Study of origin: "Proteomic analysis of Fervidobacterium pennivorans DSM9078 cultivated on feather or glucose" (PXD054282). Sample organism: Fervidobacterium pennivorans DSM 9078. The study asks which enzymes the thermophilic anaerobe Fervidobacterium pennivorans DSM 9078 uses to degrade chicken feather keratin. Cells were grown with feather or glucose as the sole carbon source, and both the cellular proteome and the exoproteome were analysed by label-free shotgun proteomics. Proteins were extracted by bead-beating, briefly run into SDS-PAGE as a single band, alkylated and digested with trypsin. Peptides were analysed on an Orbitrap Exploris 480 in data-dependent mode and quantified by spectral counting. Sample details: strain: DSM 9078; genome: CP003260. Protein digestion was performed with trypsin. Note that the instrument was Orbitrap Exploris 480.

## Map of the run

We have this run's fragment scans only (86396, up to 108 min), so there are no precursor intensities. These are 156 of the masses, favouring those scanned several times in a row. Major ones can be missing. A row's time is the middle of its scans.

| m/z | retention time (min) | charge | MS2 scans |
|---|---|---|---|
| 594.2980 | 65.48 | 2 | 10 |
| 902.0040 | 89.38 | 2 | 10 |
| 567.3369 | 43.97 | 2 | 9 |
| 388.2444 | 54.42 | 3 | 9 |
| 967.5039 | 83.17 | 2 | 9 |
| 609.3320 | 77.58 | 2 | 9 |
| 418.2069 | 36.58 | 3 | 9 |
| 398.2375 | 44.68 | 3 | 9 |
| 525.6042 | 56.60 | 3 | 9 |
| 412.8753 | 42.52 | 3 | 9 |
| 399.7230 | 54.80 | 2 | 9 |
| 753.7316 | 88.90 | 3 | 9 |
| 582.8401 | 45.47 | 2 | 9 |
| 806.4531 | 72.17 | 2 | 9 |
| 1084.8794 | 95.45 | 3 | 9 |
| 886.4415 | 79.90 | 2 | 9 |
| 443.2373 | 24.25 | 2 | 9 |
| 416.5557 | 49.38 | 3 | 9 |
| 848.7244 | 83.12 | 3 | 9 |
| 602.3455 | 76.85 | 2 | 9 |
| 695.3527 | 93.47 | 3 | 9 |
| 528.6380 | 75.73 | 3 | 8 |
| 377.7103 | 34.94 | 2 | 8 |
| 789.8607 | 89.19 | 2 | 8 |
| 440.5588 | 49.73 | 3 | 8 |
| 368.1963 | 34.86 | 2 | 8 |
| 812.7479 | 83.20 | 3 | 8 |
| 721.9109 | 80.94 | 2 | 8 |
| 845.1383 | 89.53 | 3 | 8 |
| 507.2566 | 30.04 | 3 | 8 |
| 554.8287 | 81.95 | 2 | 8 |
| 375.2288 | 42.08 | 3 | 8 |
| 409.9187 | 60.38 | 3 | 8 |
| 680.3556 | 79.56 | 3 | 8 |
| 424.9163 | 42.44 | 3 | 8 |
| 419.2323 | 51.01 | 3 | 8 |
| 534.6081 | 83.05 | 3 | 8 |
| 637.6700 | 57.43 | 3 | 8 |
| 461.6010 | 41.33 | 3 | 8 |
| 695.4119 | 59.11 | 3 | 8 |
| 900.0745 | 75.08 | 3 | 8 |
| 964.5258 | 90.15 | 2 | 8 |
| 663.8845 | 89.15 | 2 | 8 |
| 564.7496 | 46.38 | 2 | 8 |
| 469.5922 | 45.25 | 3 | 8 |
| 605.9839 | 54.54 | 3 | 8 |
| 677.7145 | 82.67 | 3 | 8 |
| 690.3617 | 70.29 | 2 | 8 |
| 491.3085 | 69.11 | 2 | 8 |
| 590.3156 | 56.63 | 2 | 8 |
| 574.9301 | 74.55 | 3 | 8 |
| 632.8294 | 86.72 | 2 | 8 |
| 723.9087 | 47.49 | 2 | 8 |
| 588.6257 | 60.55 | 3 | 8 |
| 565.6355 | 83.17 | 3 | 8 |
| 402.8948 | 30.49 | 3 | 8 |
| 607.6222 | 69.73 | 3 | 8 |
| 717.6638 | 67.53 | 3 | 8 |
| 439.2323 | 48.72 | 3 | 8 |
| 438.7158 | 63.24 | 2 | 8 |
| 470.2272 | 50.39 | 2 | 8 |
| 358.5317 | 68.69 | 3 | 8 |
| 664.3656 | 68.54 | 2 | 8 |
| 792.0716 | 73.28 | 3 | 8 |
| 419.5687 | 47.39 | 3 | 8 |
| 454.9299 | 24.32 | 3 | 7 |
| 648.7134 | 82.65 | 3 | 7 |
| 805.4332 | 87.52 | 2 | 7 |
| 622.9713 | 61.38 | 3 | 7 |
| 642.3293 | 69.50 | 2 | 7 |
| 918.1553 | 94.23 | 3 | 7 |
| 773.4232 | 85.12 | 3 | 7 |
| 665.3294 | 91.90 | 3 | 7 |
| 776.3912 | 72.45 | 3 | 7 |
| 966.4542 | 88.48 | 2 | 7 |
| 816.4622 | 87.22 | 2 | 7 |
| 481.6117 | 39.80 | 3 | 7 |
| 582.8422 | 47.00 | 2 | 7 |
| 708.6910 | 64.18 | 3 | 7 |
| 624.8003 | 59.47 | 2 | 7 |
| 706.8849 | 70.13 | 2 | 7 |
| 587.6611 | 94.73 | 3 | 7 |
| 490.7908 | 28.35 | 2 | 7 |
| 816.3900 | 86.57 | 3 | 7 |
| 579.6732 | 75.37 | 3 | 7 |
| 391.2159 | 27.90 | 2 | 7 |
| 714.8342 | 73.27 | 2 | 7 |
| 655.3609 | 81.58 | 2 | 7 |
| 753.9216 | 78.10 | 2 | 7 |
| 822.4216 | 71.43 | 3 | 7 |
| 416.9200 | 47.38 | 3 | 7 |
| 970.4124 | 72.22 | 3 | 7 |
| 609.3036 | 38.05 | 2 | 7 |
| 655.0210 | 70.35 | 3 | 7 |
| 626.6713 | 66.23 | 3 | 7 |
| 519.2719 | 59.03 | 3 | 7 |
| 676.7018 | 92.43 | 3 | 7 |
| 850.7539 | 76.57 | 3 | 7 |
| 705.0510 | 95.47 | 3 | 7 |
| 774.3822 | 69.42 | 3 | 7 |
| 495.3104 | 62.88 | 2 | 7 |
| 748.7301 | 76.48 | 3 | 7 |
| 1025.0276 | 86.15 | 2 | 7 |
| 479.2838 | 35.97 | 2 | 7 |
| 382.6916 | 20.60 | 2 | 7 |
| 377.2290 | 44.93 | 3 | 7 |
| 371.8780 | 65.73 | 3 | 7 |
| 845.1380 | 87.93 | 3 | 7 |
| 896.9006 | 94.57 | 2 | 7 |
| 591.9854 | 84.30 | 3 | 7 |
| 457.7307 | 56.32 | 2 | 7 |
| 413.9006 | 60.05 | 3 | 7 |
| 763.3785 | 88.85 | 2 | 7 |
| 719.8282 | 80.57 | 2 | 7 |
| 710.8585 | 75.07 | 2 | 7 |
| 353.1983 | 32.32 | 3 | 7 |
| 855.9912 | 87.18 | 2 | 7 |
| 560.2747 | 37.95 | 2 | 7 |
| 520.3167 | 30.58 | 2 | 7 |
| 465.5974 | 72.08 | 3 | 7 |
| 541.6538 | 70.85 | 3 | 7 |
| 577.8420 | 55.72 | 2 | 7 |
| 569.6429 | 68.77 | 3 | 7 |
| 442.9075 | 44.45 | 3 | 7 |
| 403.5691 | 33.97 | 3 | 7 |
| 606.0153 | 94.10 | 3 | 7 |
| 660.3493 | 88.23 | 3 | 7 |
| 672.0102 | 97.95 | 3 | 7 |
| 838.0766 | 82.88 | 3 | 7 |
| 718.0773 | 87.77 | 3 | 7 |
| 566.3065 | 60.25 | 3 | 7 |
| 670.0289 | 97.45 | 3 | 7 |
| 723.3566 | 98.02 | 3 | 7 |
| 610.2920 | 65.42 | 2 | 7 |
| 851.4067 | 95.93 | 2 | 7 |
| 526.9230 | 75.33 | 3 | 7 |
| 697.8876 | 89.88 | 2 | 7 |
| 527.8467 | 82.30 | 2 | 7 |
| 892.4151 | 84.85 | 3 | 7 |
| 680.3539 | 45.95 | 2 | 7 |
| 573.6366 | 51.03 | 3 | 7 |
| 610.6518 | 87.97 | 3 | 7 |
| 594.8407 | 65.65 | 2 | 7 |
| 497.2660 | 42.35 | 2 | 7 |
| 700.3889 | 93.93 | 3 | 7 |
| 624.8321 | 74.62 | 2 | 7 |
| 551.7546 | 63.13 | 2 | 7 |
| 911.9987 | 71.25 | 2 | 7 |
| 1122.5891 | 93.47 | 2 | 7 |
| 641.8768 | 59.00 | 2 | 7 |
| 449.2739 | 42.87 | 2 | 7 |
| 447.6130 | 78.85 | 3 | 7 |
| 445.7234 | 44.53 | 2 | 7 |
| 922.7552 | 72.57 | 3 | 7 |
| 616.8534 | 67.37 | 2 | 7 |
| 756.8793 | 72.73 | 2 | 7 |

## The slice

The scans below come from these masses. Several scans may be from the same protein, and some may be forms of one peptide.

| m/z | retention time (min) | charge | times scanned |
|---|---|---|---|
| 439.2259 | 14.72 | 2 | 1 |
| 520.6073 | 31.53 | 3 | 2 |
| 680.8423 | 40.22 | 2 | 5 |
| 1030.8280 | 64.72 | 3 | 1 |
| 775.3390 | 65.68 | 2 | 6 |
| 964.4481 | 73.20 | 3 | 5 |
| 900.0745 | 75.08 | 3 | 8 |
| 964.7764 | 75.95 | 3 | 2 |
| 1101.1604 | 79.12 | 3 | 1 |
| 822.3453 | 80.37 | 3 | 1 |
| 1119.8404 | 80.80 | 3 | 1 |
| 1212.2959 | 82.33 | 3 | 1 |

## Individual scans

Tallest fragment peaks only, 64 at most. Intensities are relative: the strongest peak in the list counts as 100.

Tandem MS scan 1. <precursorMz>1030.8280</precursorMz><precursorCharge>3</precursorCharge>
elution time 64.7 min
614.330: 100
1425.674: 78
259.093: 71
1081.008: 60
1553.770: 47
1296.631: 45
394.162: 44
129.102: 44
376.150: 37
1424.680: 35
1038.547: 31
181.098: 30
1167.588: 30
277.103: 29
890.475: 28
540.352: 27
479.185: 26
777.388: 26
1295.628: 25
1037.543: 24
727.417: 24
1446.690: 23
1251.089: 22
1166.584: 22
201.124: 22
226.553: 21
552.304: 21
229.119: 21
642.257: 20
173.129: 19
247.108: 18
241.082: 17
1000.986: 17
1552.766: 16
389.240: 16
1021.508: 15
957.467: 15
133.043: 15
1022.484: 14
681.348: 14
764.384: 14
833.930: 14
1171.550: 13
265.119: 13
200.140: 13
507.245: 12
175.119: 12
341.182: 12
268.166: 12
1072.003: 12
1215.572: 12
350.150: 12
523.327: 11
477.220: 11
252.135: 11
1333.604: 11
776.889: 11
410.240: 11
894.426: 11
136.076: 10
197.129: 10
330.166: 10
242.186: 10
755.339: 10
Annotation: 277.10 = y2+, 477.22 = y4+, 200.14 = b2+, 540.35 = b5+, 957.47 = b18++, 1000.99 = b19++, 1081.01 = b20++, 1215.57 = b23++, 1251.09 = b24++, 259.09 = y2-H2O+, 523.33 = b5-NH3+, 1072.00 = b20-H2O++, 330.17 = int(TDL), 341.18 = int(PTAA), 133.04 = immonium C(cam)
Proposed peptides:
1) AKVLQPETDLSC[+57.0215]AKDAADSC[+57.0215]PTAAITVEE | 90%
From: Ferredoxin (Ferpe_0002, H9U9H2)

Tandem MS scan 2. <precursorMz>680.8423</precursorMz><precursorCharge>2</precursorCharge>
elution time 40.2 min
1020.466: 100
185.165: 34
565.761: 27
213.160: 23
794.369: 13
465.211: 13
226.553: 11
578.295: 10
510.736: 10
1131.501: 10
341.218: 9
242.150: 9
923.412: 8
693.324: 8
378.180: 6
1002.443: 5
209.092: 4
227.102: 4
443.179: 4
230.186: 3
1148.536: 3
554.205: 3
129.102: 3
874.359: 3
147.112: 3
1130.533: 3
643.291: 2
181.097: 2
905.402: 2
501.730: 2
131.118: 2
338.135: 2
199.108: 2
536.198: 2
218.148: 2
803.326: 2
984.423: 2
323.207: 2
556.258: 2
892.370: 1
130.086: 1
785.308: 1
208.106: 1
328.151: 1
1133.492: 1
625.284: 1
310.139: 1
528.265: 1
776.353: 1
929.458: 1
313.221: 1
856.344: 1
Annotation: 147.11 = y1+, 218.15 = y2+, 378.18 = y3+, 465.21 = y4+, 578.30 = y5+, 693.32 = y6+, 794.37 = y7+, 923.41 = y8+, 1020.47 = y9+, 510.74 = y9++, 213.16 = b2+, 341.22 = b3+, 129.10 = y1-H2O+, 130.09 = y1-NH3+, 776.35 = y7-H2O+, 905.40 = y8-H2O+, 501.73 = y9-H2O++, 1131.50 = y10-NH3+, 565.76 = y10-H2O++, 323.21 = b3-H2O+, 185.17 = a2+, 313.22 = a3+, 199.11 = int(PE-CO), 209.09 = int(PE-H2O), 227.10 = int(PE), 242.15 = int(LQ), 310.14 = int(PET-H2O), 328.15 = int(PET), 443.18 = int(PETD), 556.26 = int(PETDL), 643.29 = int(PETDLS)
Proposed peptides:
1) VLQPETDLSC[+57.0215]AK | 99%
From: Ferredoxin (Ferpe_0002, H9U9H2)

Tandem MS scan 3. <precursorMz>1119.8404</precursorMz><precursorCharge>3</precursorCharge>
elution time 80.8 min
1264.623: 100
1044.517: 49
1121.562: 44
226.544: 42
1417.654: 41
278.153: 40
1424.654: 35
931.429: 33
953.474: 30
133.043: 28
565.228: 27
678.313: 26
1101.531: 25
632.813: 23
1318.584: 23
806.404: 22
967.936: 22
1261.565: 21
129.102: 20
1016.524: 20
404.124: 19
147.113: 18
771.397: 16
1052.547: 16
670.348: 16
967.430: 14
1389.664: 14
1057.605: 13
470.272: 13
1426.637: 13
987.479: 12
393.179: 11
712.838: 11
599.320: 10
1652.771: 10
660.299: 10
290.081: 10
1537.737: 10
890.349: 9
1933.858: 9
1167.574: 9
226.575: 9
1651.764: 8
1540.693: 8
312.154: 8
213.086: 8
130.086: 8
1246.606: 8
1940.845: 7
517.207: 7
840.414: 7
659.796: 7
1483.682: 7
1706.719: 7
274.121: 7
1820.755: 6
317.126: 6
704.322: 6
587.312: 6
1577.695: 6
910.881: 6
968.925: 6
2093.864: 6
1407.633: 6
Annotation: 147.11 = y1+, 278.15 = y2+, 393.18 = y3+, 565.23 = y5+, 678.31 = y6+, 806.40 = y7+, 953.47 = y8+, 1052.55 = y9+, 1167.57 = y10+, 1264.62 = y11+, 632.81 = y11++, 1424.65 = y12+, 712.84 = y12++, 1537.74 = y13+, 1651.76 = y14+, 1940.85 = y16+, 470.27 = b4+, 599.32 = b5+, 670.35 = b6+, 771.40 = b7+, 931.43 = b8+, 1044.52 = b9+, 1101.53 = b10+, 1261.57 = b11+, 1318.58 = b12+, 659.80 = b12++, 1417.65 = b13+, 1577.70 = b14+, 1706.72 = b15+, 1820.76 = b16+, 910.88 = b16++, 1933.86 = b17+, 967.43 = b17++, 2093.86 = b18+, 1540.69 = b27++, 129.10 = y1-H2O+, 130.09 = y1-NH3+, 660.30 = y6-H2O+, 1246.61 = y11-H2O+, 1407.63 = y12-NH3+, 704.32 = y12-NH3++, 1016.52 = a9+, 1389.66 = a13+, 213.09 = int(PD), 274.12 = int(C[+57.0215]I), 290.08 = int(C[+57.0215]E), 312.15 = int(PDV), 317.13 = int(C[+57.0215]GV), 404.12 = int(C[+57.0215]EN), 517.21 = int(C[+57.0215]ENL), 133.04 = immonium C(cam), 967.94 = b17++ M+1, 1652.77 = y14+ M+1
Proposed peptides:
1) VRVDEATC[+57.0215]IGC[+57.0215]GVC[+57.0215]ENLC[+57.0215]PDVFKLGDDMK | 99%
From: Ferredoxin (Ferpe_0002, H9U9H2)

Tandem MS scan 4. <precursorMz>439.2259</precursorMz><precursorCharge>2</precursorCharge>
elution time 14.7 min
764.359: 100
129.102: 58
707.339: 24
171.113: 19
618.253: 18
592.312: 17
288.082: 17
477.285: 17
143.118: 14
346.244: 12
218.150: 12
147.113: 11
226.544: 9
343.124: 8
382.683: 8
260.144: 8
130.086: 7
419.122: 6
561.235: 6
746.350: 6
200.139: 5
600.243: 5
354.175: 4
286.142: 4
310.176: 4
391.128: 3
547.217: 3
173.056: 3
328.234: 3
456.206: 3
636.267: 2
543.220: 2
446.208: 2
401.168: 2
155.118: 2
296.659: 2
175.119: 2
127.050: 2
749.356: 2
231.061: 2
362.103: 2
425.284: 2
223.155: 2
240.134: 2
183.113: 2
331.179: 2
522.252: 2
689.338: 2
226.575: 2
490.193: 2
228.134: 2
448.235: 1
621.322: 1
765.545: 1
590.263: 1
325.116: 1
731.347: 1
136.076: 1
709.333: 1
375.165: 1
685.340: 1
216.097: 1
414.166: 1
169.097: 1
Annotation: 147.11 = y1+, 218.15 = y2+, 346.24 = y3+, 477.29 = y4+, 592.31 = y5+, 296.66 = y5++, 707.34 = y6+, 354.18 = y6++, 764.36 = y7+, 382.68 = y7++, 171.11 = b2+, 286.14 = b3+, 401.17 = b4+, 129.10 = y1-H2O+, 130.09 = y1-NH3+, 200.14 = y2-H2O+, 328.23 = y3-H2O+, 746.35 = y7-H2O+, 143.12 = a2+, 173.06 = int(GD), 231.06 = int(DD), 260.14 = int(MK), 288.08 = int(GDD), 331.18 = int(MKA), 362.10 = int(DDM), 419.12 = int(GDDM), 446.21 = int(DMKA), 490.19 = int(DDMK)
Proposed peptides:
1) LGDDMKAK | 99%
From: Ferredoxin (Ferpe_0002, H9U9H2)

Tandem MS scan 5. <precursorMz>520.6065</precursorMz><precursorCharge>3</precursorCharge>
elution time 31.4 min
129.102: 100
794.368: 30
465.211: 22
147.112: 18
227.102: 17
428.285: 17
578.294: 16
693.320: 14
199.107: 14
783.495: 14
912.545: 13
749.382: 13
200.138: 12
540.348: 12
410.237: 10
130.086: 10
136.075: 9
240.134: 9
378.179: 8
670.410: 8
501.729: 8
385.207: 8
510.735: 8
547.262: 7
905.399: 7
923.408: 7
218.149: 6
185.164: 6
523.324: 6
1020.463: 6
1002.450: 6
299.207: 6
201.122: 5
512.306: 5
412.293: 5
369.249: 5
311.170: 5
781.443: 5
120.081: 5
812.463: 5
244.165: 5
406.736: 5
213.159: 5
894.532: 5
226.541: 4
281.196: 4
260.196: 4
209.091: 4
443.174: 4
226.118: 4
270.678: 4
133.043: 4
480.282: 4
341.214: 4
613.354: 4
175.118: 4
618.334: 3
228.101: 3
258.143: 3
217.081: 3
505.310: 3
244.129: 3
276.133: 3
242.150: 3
Compared with scan 2, the neutral mass is about 199.13 Da heavier. Recurring here: scan 2's y3+, y4+, y5+, y6+, y7+, y8+, y9+ and y9++. Moved by the same mass: scan 2's b2+ to 412.29 (b4+ here), b3+ to 540.35 (b5+ here).
Annotation: 147.11 = y1+, 218.15 = y2+, 378.18 = y3+, 465.21 = y4+, 578.29 = y5+, 693.32 = y6+, 794.37 = y7+, 923.41 = y8+, 1020.46 = y9+, 510.74 = y9++, 200.14 = b2+, 299.21 = b3+, 412.29 = b4+, 540.35 = b5+, 270.68 = b5++, 129.10 = y1-H2O+, 130.09 = y1-NH3+, 201.12 = y2-NH3+, 905.40 = y8-H2O+, 1002.45 = y9-H2O+, 501.73 = y9-H2O++, 281.20 = b3-H2O+, 523.32 = b5-NH3+, 443.17 = int(PETD), 133.04 = immonium C(cam)
Proposed peptides:
1) AKVLQPETDLSC[+57.0215]AK | 99%
From: Ferredoxin (Ferpe_0002, H9U9H2)
Probable second peptide in the scan: KEILEPALK [z=2] - 258.14 = b2+, 260.20 = y2+, 428.29 = y4+, 613.35 = b5+, 670.41 = y6+, 781.44 = b7+, 783.50 = y7+, 894.53 = b8+

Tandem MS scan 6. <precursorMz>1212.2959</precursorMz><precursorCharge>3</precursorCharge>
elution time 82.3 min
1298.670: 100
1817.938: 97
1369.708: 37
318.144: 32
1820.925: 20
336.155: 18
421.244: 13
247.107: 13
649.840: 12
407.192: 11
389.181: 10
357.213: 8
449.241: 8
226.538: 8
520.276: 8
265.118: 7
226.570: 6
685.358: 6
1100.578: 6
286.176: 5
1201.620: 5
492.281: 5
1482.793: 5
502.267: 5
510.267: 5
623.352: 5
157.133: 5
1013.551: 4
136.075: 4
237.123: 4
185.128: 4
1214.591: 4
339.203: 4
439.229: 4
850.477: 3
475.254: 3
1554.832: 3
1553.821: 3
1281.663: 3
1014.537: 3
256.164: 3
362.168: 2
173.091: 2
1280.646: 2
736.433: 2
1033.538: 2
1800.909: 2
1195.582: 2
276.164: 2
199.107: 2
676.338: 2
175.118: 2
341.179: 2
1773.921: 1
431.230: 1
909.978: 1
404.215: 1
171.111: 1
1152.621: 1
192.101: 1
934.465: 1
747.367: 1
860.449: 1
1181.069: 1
Annotation: none
Proposed peptides: unidentified

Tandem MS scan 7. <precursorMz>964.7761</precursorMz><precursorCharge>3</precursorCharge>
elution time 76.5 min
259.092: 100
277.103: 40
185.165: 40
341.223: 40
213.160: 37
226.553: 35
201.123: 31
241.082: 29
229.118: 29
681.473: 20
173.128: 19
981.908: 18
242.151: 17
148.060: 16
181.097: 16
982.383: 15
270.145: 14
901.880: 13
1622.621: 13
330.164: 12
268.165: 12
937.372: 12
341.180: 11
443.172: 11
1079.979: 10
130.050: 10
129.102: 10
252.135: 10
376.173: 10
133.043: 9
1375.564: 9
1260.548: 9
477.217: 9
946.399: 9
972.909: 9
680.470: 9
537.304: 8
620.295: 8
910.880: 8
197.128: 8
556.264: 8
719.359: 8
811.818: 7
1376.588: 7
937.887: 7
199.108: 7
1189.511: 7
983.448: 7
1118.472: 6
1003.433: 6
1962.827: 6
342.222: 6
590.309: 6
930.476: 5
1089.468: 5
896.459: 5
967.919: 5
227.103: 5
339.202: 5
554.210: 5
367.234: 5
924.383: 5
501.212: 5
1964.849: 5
Annotation: none
Proposed peptides: no confident match

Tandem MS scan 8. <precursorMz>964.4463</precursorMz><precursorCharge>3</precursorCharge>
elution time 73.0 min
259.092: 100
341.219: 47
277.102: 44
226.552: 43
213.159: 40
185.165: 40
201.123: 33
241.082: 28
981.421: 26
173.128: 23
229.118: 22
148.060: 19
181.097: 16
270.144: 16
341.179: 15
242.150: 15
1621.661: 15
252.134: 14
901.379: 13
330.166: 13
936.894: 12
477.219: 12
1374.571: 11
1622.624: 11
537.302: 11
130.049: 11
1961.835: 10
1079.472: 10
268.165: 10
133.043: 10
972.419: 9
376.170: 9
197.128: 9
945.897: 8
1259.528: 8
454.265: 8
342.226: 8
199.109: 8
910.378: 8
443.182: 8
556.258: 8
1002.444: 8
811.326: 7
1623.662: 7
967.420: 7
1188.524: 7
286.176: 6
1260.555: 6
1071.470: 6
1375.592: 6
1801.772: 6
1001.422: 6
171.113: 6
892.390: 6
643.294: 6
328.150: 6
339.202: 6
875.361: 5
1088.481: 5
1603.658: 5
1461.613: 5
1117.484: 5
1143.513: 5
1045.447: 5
Against scan 1, the neutral mass is about 199.15 Da lighter. The peaks in common include that scan's y2+ and y4+. Moved by the same mass, divided by the ion's charge: scan 1's b20++ to 981.42 (b18++ here).
Annotation: 148.06 = y1+, 277.10 = y2+, 376.17 = y3+, 477.22 = y4+, 213.16 = b2+, 341.22 = b3+, 1961.84 = b18+, 981.42 = b18++, 130.05 = y1-H2O+, 259.09 = y2-H2O+, 972.42 = b18-H2O++, 1071.47 = b20-H2O++, 185.17 = a2+, 171.11 = int(PT-CO), 173.13 = int(LS-CO), 181.10 = int(PT-H2O), 199.11 = int(PT), 201.12 = int(LS), 229.12 = int(DL), 242.15 = int(LQ), 252.13 = int(PTA-H2O), 268.17 = int(AIT-H2O), 270.14 = int(PTA), 286.18 = int(AIT), 328.15 = int(PET), 330.17 = int(TDL), 339.20 = int(LQP), 341.18 = int(PTAA), 454.27 = int(PTAAI), 556.26 = int(PETDL), 643.29 = int(PETDLS), 133.04 = immonium C(cam)
Proposed peptides:
1) VLQPETDLSC[+57.0215]AKDAADSC[+57.0215]PTAAITVEE | 90%
From: Ferredoxin (Ferpe_0002, H9U9H2)

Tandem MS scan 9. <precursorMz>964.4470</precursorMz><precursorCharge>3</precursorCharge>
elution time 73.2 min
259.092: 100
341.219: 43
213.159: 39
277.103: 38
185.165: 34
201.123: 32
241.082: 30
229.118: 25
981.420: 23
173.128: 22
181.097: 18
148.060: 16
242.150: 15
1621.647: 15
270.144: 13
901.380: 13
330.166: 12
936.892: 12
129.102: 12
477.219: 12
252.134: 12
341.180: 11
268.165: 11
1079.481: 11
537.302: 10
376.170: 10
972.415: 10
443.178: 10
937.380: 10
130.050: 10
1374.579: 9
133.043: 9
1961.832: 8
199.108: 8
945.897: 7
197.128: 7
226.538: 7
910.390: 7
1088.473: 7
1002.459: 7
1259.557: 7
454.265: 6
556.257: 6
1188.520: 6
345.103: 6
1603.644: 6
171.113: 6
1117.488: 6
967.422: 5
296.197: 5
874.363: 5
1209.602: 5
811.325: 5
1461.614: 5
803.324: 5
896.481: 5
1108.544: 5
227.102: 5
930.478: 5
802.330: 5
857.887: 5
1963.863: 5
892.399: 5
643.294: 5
Same precursor as scan 8 and at about the same time. Recurring here: that scan's b2+, b3+, b18+, b18++, y1+, y2+, y3+ and y4+.
Annotation: 148.06 = y1+, 277.10 = y2+, 376.17 = y3+, 477.22 = y4+, 930.48 = y9+, 213.16 = b2+, 341.22 = b3+, 896.48 = b8+, 1961.83 = b18+, 981.42 = b18++, 130.05 = y1-H2O+, 259.09 = y2-H2O+, 892.40 = b17-H2O++, 972.42 = b18-H2O++, 185.17 = a2+, 171.11 = int(PT-CO), 173.13 = int(LS-CO), 181.10 = int(PT-H2O), 199.11 = int(PT), 201.12 = int(LS), 227.10 = int(PE), 229.12 = int(DL), 242.15 = int(LQ), 252.13 = int(PTA-H2O), 270.14 = int(PTA), 330.17 = int(TDL), 341.18 = int(PTAA), 443.18 = int(PETD), 454.27 = int(PTAAI), 556.26 = int(PETDL), 643.29 = int(PETDLS), 133.04 = immonium C(cam)
Proposed peptides:
1) VLQPETDLSC[+57.0215]AKDAADSC[+57.0215]PTAAITVEE | 90%
From: Ferredoxin (Ferpe_0002, H9U9H2)

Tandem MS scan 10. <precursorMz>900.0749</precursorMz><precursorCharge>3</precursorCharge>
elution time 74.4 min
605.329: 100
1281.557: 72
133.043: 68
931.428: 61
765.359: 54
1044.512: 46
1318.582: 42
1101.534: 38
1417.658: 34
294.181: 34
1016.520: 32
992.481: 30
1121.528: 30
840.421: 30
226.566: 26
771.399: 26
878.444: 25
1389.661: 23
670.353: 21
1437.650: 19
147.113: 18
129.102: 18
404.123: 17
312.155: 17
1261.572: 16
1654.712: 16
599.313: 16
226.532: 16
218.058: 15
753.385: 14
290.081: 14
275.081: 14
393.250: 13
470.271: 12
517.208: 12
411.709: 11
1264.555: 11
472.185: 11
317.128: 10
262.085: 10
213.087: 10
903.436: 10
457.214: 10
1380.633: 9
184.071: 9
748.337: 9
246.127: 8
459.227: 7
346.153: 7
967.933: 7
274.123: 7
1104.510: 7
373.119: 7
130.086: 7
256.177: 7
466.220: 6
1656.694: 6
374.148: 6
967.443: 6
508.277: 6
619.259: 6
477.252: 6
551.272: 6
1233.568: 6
Compared with scan 3, this peptide measures about 659.30 Da lighter. The peaks in common include scan 3's b7+, b8+, b9+, b10+, b11+, b12+, b13+ and y1+. Shifted by that mass: scan 3's y8+ to 294.18 (y2+ here), y9+ to 393.25 (y3+ here), y10+ to 508.28 (y4+ here), y11+ to 605.33 (y5+ here), y12+ to 765.36 (y6+ here).
Annotation: 147.11 = y1+, 294.18 = y2+, 393.25 = y3+, 508.28 = y4+, 605.33 = y5+, 765.36 = y6+, 878.44 = y7+, 992.48 = y8+, 1121.53 = y9+, 1281.56 = y10+, 1380.63 = y11+, 1437.65 = y12+, 1654.71 = y14+, 256.18 = b2+, 470.27 = b4+, 599.31 = b5+, 670.35 = b6+, 771.40 = b7+, 931.43 = b8+, 466.22 = b8++, 1044.51 = b9+, 1101.53 = b10+, 551.27 = b10++, 1261.57 = b11+, 1318.58 = b12+, 1417.66 = b13+, 129.10 = y1-H2O+, 130.09 = y1-NH3+, 246.13 = y4-NH3++, 748.34 = y6-NH3+, 1104.51 = y9-NH3+, 753.39 = b7-H2O+, 457.21 = b8-H2O++, 903.44 = a8+, 1016.52 = a9+, 1233.57 = a11+, 1389.66 = a13+, 213.09 = int(PD), 218.06 = int(GC[+57.0215]), 262.09 = int(TC[+57.0215]), 274.12 = int(C[+57.0215]I), 275.08 = int(GC[+57.0215]G), 290.08 = int(C[+57.0215]E), 312.16 = int(PDV), 317.13 = int(C[+57.0215]GV), 373.12 = int(C[+57.0215]PD), 374.15 = int(GC[+57.0215]GV), 404.12 = int(C[+57.0215]EN), 459.23 = int(PDVF), 472.19 = int(C[+57.0215]PDV), 517.21 = int(C[+57.0215]ENL), 133.04 = immonium C(cam)
Proposed peptides:
1) VRVDEATC[+57.0215]IGC[+57.0215]GVC[+57.0215]ENLC[+57.0215]PDVFK | 99%
From: Ferredoxin (Ferpe_0002, H9U9H2)

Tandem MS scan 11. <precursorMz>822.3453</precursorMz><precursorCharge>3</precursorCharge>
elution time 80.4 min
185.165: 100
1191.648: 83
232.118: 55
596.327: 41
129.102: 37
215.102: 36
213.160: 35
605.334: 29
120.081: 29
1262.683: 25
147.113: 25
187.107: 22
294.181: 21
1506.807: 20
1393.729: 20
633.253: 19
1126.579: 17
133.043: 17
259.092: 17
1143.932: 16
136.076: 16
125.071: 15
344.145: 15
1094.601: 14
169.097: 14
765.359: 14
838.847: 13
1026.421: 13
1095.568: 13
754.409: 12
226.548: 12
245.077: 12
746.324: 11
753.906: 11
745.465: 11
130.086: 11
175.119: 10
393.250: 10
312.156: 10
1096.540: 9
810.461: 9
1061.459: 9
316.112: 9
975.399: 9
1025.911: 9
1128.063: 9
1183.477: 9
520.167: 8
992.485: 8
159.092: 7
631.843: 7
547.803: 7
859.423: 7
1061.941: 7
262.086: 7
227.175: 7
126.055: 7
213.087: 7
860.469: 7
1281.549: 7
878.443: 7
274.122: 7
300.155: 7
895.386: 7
Compared with scan 10, the neutral mass is about 233.19 Da lighter. Shared peaks include scan 10's y1+, y2+, y3+, y5+, y6+, y7+ and y8+.
Annotation: 147.11 = y1+, 294.18 = y2+, 393.25 = y3+, 605.33 = y5+, 765.36 = y6+, 878.44 = y7+, 992.49 = y8+, 838.85 = y14++, 895.39 = y15++, 975.40 = y16++, 1183.48 = y20++, 215.10 = b2+, 344.15 = b3+, 129.10 = y1-H2O+, 130.09 = y1-NH3+, 187.11 = a2+, 312.16 = int(PDV), 316.11 = int(DEA), 120.08 = immonium F, 133.04 = immonium C(cam)
Proposed peptides:
1) VDEATC[+57.0215]IGC[+57.0215]GVC[+57.0215]ENLC[+57.0215]PDVFK with a sodium ion in place of a proton (+21.982 Da); the site is not settled | 90%
From: Ferredoxin (Ferpe_0002, H9U9H2)

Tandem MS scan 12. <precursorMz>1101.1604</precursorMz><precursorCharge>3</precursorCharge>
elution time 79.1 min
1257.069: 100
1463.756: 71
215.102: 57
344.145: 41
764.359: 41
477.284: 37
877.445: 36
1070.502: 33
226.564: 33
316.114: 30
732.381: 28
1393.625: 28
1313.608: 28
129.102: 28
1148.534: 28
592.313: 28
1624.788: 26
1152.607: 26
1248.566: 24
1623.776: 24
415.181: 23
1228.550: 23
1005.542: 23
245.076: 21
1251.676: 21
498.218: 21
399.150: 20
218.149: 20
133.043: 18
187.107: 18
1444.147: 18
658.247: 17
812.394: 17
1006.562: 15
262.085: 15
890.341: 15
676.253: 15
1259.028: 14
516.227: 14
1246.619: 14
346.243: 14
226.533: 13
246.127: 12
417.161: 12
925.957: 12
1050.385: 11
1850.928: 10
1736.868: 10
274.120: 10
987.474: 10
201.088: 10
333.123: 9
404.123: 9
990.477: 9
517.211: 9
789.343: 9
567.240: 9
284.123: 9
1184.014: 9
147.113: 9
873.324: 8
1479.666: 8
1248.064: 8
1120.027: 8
Compared with scan 4, this peptide measures about 2424.02 Da heavier. Recurring here: scan 4's y1+, y2+, y3+, y4+, y5+ and y7+.
Annotation: 147.11 = y1+, 218.15 = y2+, 346.24 = y3+, 477.28 = y4+, 592.31 = y5+, 764.36 = y7+, 877.45 = y8+, 1005.54 = y9+, 1152.61 = y10+, 1251.68 = y11+, 1463.76 = y13+, 732.38 = y13++, 1623.78 = y14+, 812.39 = y14++, 1736.87 = y15+, 1850.93 = y16+, 925.96 = y16++, 990.48 = y17++, 1070.50 = y18++, 1120.03 = y19++, 1148.53 = y20++, 1228.55 = y21++, 1257.07 = y22++, 1313.61 = y23++, 1393.63 = y24++, 1444.15 = y25++, 1479.67 = y26++, 215.10 = b2+, 344.15 = b3+, 415.18 = b4+, 516.23 = b5+, 676.25 = b6+, 789.34 = b7+, 129.10 = y1-H2O+, 1248.06 = y22-H2O++, 498.22 = b5-H2O+, 658.25 = b6-H2O+, 187.11 = a2+, 201.09 = int(EA), 245.08 = int(DE), 246.13 = int(C[+57.0215]I-CO), 262.09 = int(TC[+57.0215]), 274.12 = int(C[+57.0215]I), 316.11 = int(DEA), 333.12 = int(ATC[+57.0215]), 404.12 = int(C[+57.0215]EN), 417.16 = int(DEAT), 133.04 = immonium C(cam), 1248.57 = y22-H2O++ M+1, 1624.79 = y14+ M+1
Proposed peptides:
1) VDEATC[+57.0215]IGC[+57.0215]GVC[+57.0215]ENLC[+57.0215]PDVFKLGDDMKAK | 99%
From: Ferredoxin (Ferpe_0002, H9U9H2)

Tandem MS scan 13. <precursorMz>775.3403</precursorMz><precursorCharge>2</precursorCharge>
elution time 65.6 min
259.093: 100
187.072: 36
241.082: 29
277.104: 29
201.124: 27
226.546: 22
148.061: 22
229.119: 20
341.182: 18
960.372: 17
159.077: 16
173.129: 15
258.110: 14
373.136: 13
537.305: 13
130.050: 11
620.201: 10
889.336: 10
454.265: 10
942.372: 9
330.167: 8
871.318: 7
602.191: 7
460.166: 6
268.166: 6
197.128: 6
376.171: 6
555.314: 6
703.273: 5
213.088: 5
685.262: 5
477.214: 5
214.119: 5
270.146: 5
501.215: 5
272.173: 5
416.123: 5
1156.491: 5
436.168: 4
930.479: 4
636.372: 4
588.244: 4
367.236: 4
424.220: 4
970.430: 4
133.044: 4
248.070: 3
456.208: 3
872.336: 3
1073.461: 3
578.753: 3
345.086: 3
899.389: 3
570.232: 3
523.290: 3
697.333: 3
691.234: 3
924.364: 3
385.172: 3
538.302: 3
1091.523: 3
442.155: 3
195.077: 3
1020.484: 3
Compared with scan 8, the neutral mass is about 1341.65 Da lighter. Recurring here: that scan's y1+, y2+ and y3+.
Annotation: 148.06 = y1+, 277.10 = y2+, 376.17 = y3+, 930.48 = y9+, 187.07 = b2+, 258.11 = b3+, 373.14 = b4+, 460.17 = b5+, 620.20 = b6+, 889.34 = b9+, 960.37 = b10+, 1073.46 = b11+, 130.05 = y1-H2O+, 259.09 = y2-H2O+, 442.16 = b5-H2O+, 602.19 = b6-H2O+, 871.32 = b9-H2O+, 942.37 = b10-H2O+, 1156.49 = b12-H2O+, 159.08 = a2+, 173.13 = int(TV-CO), 201.12 = int(TV), 229.12 = int(VE), 248.07 = int(SC[+57.0215]), 270.15 = int(PTA), 330.17 = int(TVE), 341.18 = int(PTAA), 454.27 = int(PTAAI), 555.31 = int(PTAAIT), 133.04 = immonium C(cam)
Proposed peptides:
1) DAADSC[+57.0215]PTAAITVEE | 99%
From: Ferredoxin (Ferpe_0002, H9U9H2)

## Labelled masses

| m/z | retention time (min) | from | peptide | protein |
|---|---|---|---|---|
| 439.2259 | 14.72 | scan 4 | LGDDMKAK | Ferredoxin (H9U9H2) |
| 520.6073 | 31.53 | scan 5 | AKVLQPETDLSC[+57.0215]AK | Ferredoxin (H9U9H2) |
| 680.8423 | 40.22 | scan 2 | VLQPETDLSC[+57.0215]AK | Ferredoxin (H9U9H2) |
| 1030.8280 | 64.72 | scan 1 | AKVLQPETDLSC[+57.0215]AKDAADSC[+57.0215]PTAAITVEE | Ferredoxin (H9U9H2) |
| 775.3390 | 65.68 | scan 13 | DAADSC[+57.0215]PTAAITVEE | Ferredoxin (H9U9H2) |
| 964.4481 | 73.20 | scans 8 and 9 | VLQPETDLSC[+57.0215]AKDAADSC[+57.0215]PTAAITVEE | Ferredoxin (H9U9H2) |
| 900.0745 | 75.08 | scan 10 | VRVDEATC[+57.0215]IGC[+57.0215]GVC[+57.0215]ENLC[+57.0215]PDVFK | Ferredoxin (H9U9H2) |
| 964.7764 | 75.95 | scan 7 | unlabelled | - |
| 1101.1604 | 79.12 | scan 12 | VDEATC[+57.0215]IGC[+57.0215]GVC[+57.0215]ENLC[+57.0215]PDVFKLGDDMKAK | Ferredoxin (H9U9H2) |
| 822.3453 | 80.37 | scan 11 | VDEATC[+57.0215]IGC[+57.0215]GVC[+57.0215]ENLC[+57.0215]PDVFK + a sodium ion in place of a proton (+21.982 Da) (site open) | Ferredoxin (H9U9H2) |
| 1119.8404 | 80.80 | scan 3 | VRVDEATC[+57.0215]IGC[+57.0215]GVC[+57.0215]ENLC[+57.0215]PDVFKLGDDMK | Ferredoxin (H9U9H2) |
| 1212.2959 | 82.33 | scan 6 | unlabelled | - |

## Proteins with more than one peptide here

- Scans 1, 2, 3, 4, 5, 8, 9, 10, 11, 12 and 13: 10 peptides of Ferredoxin (Ferpe_0002, H9U9H2). These scans cover residues 3-60 of its 60 residues.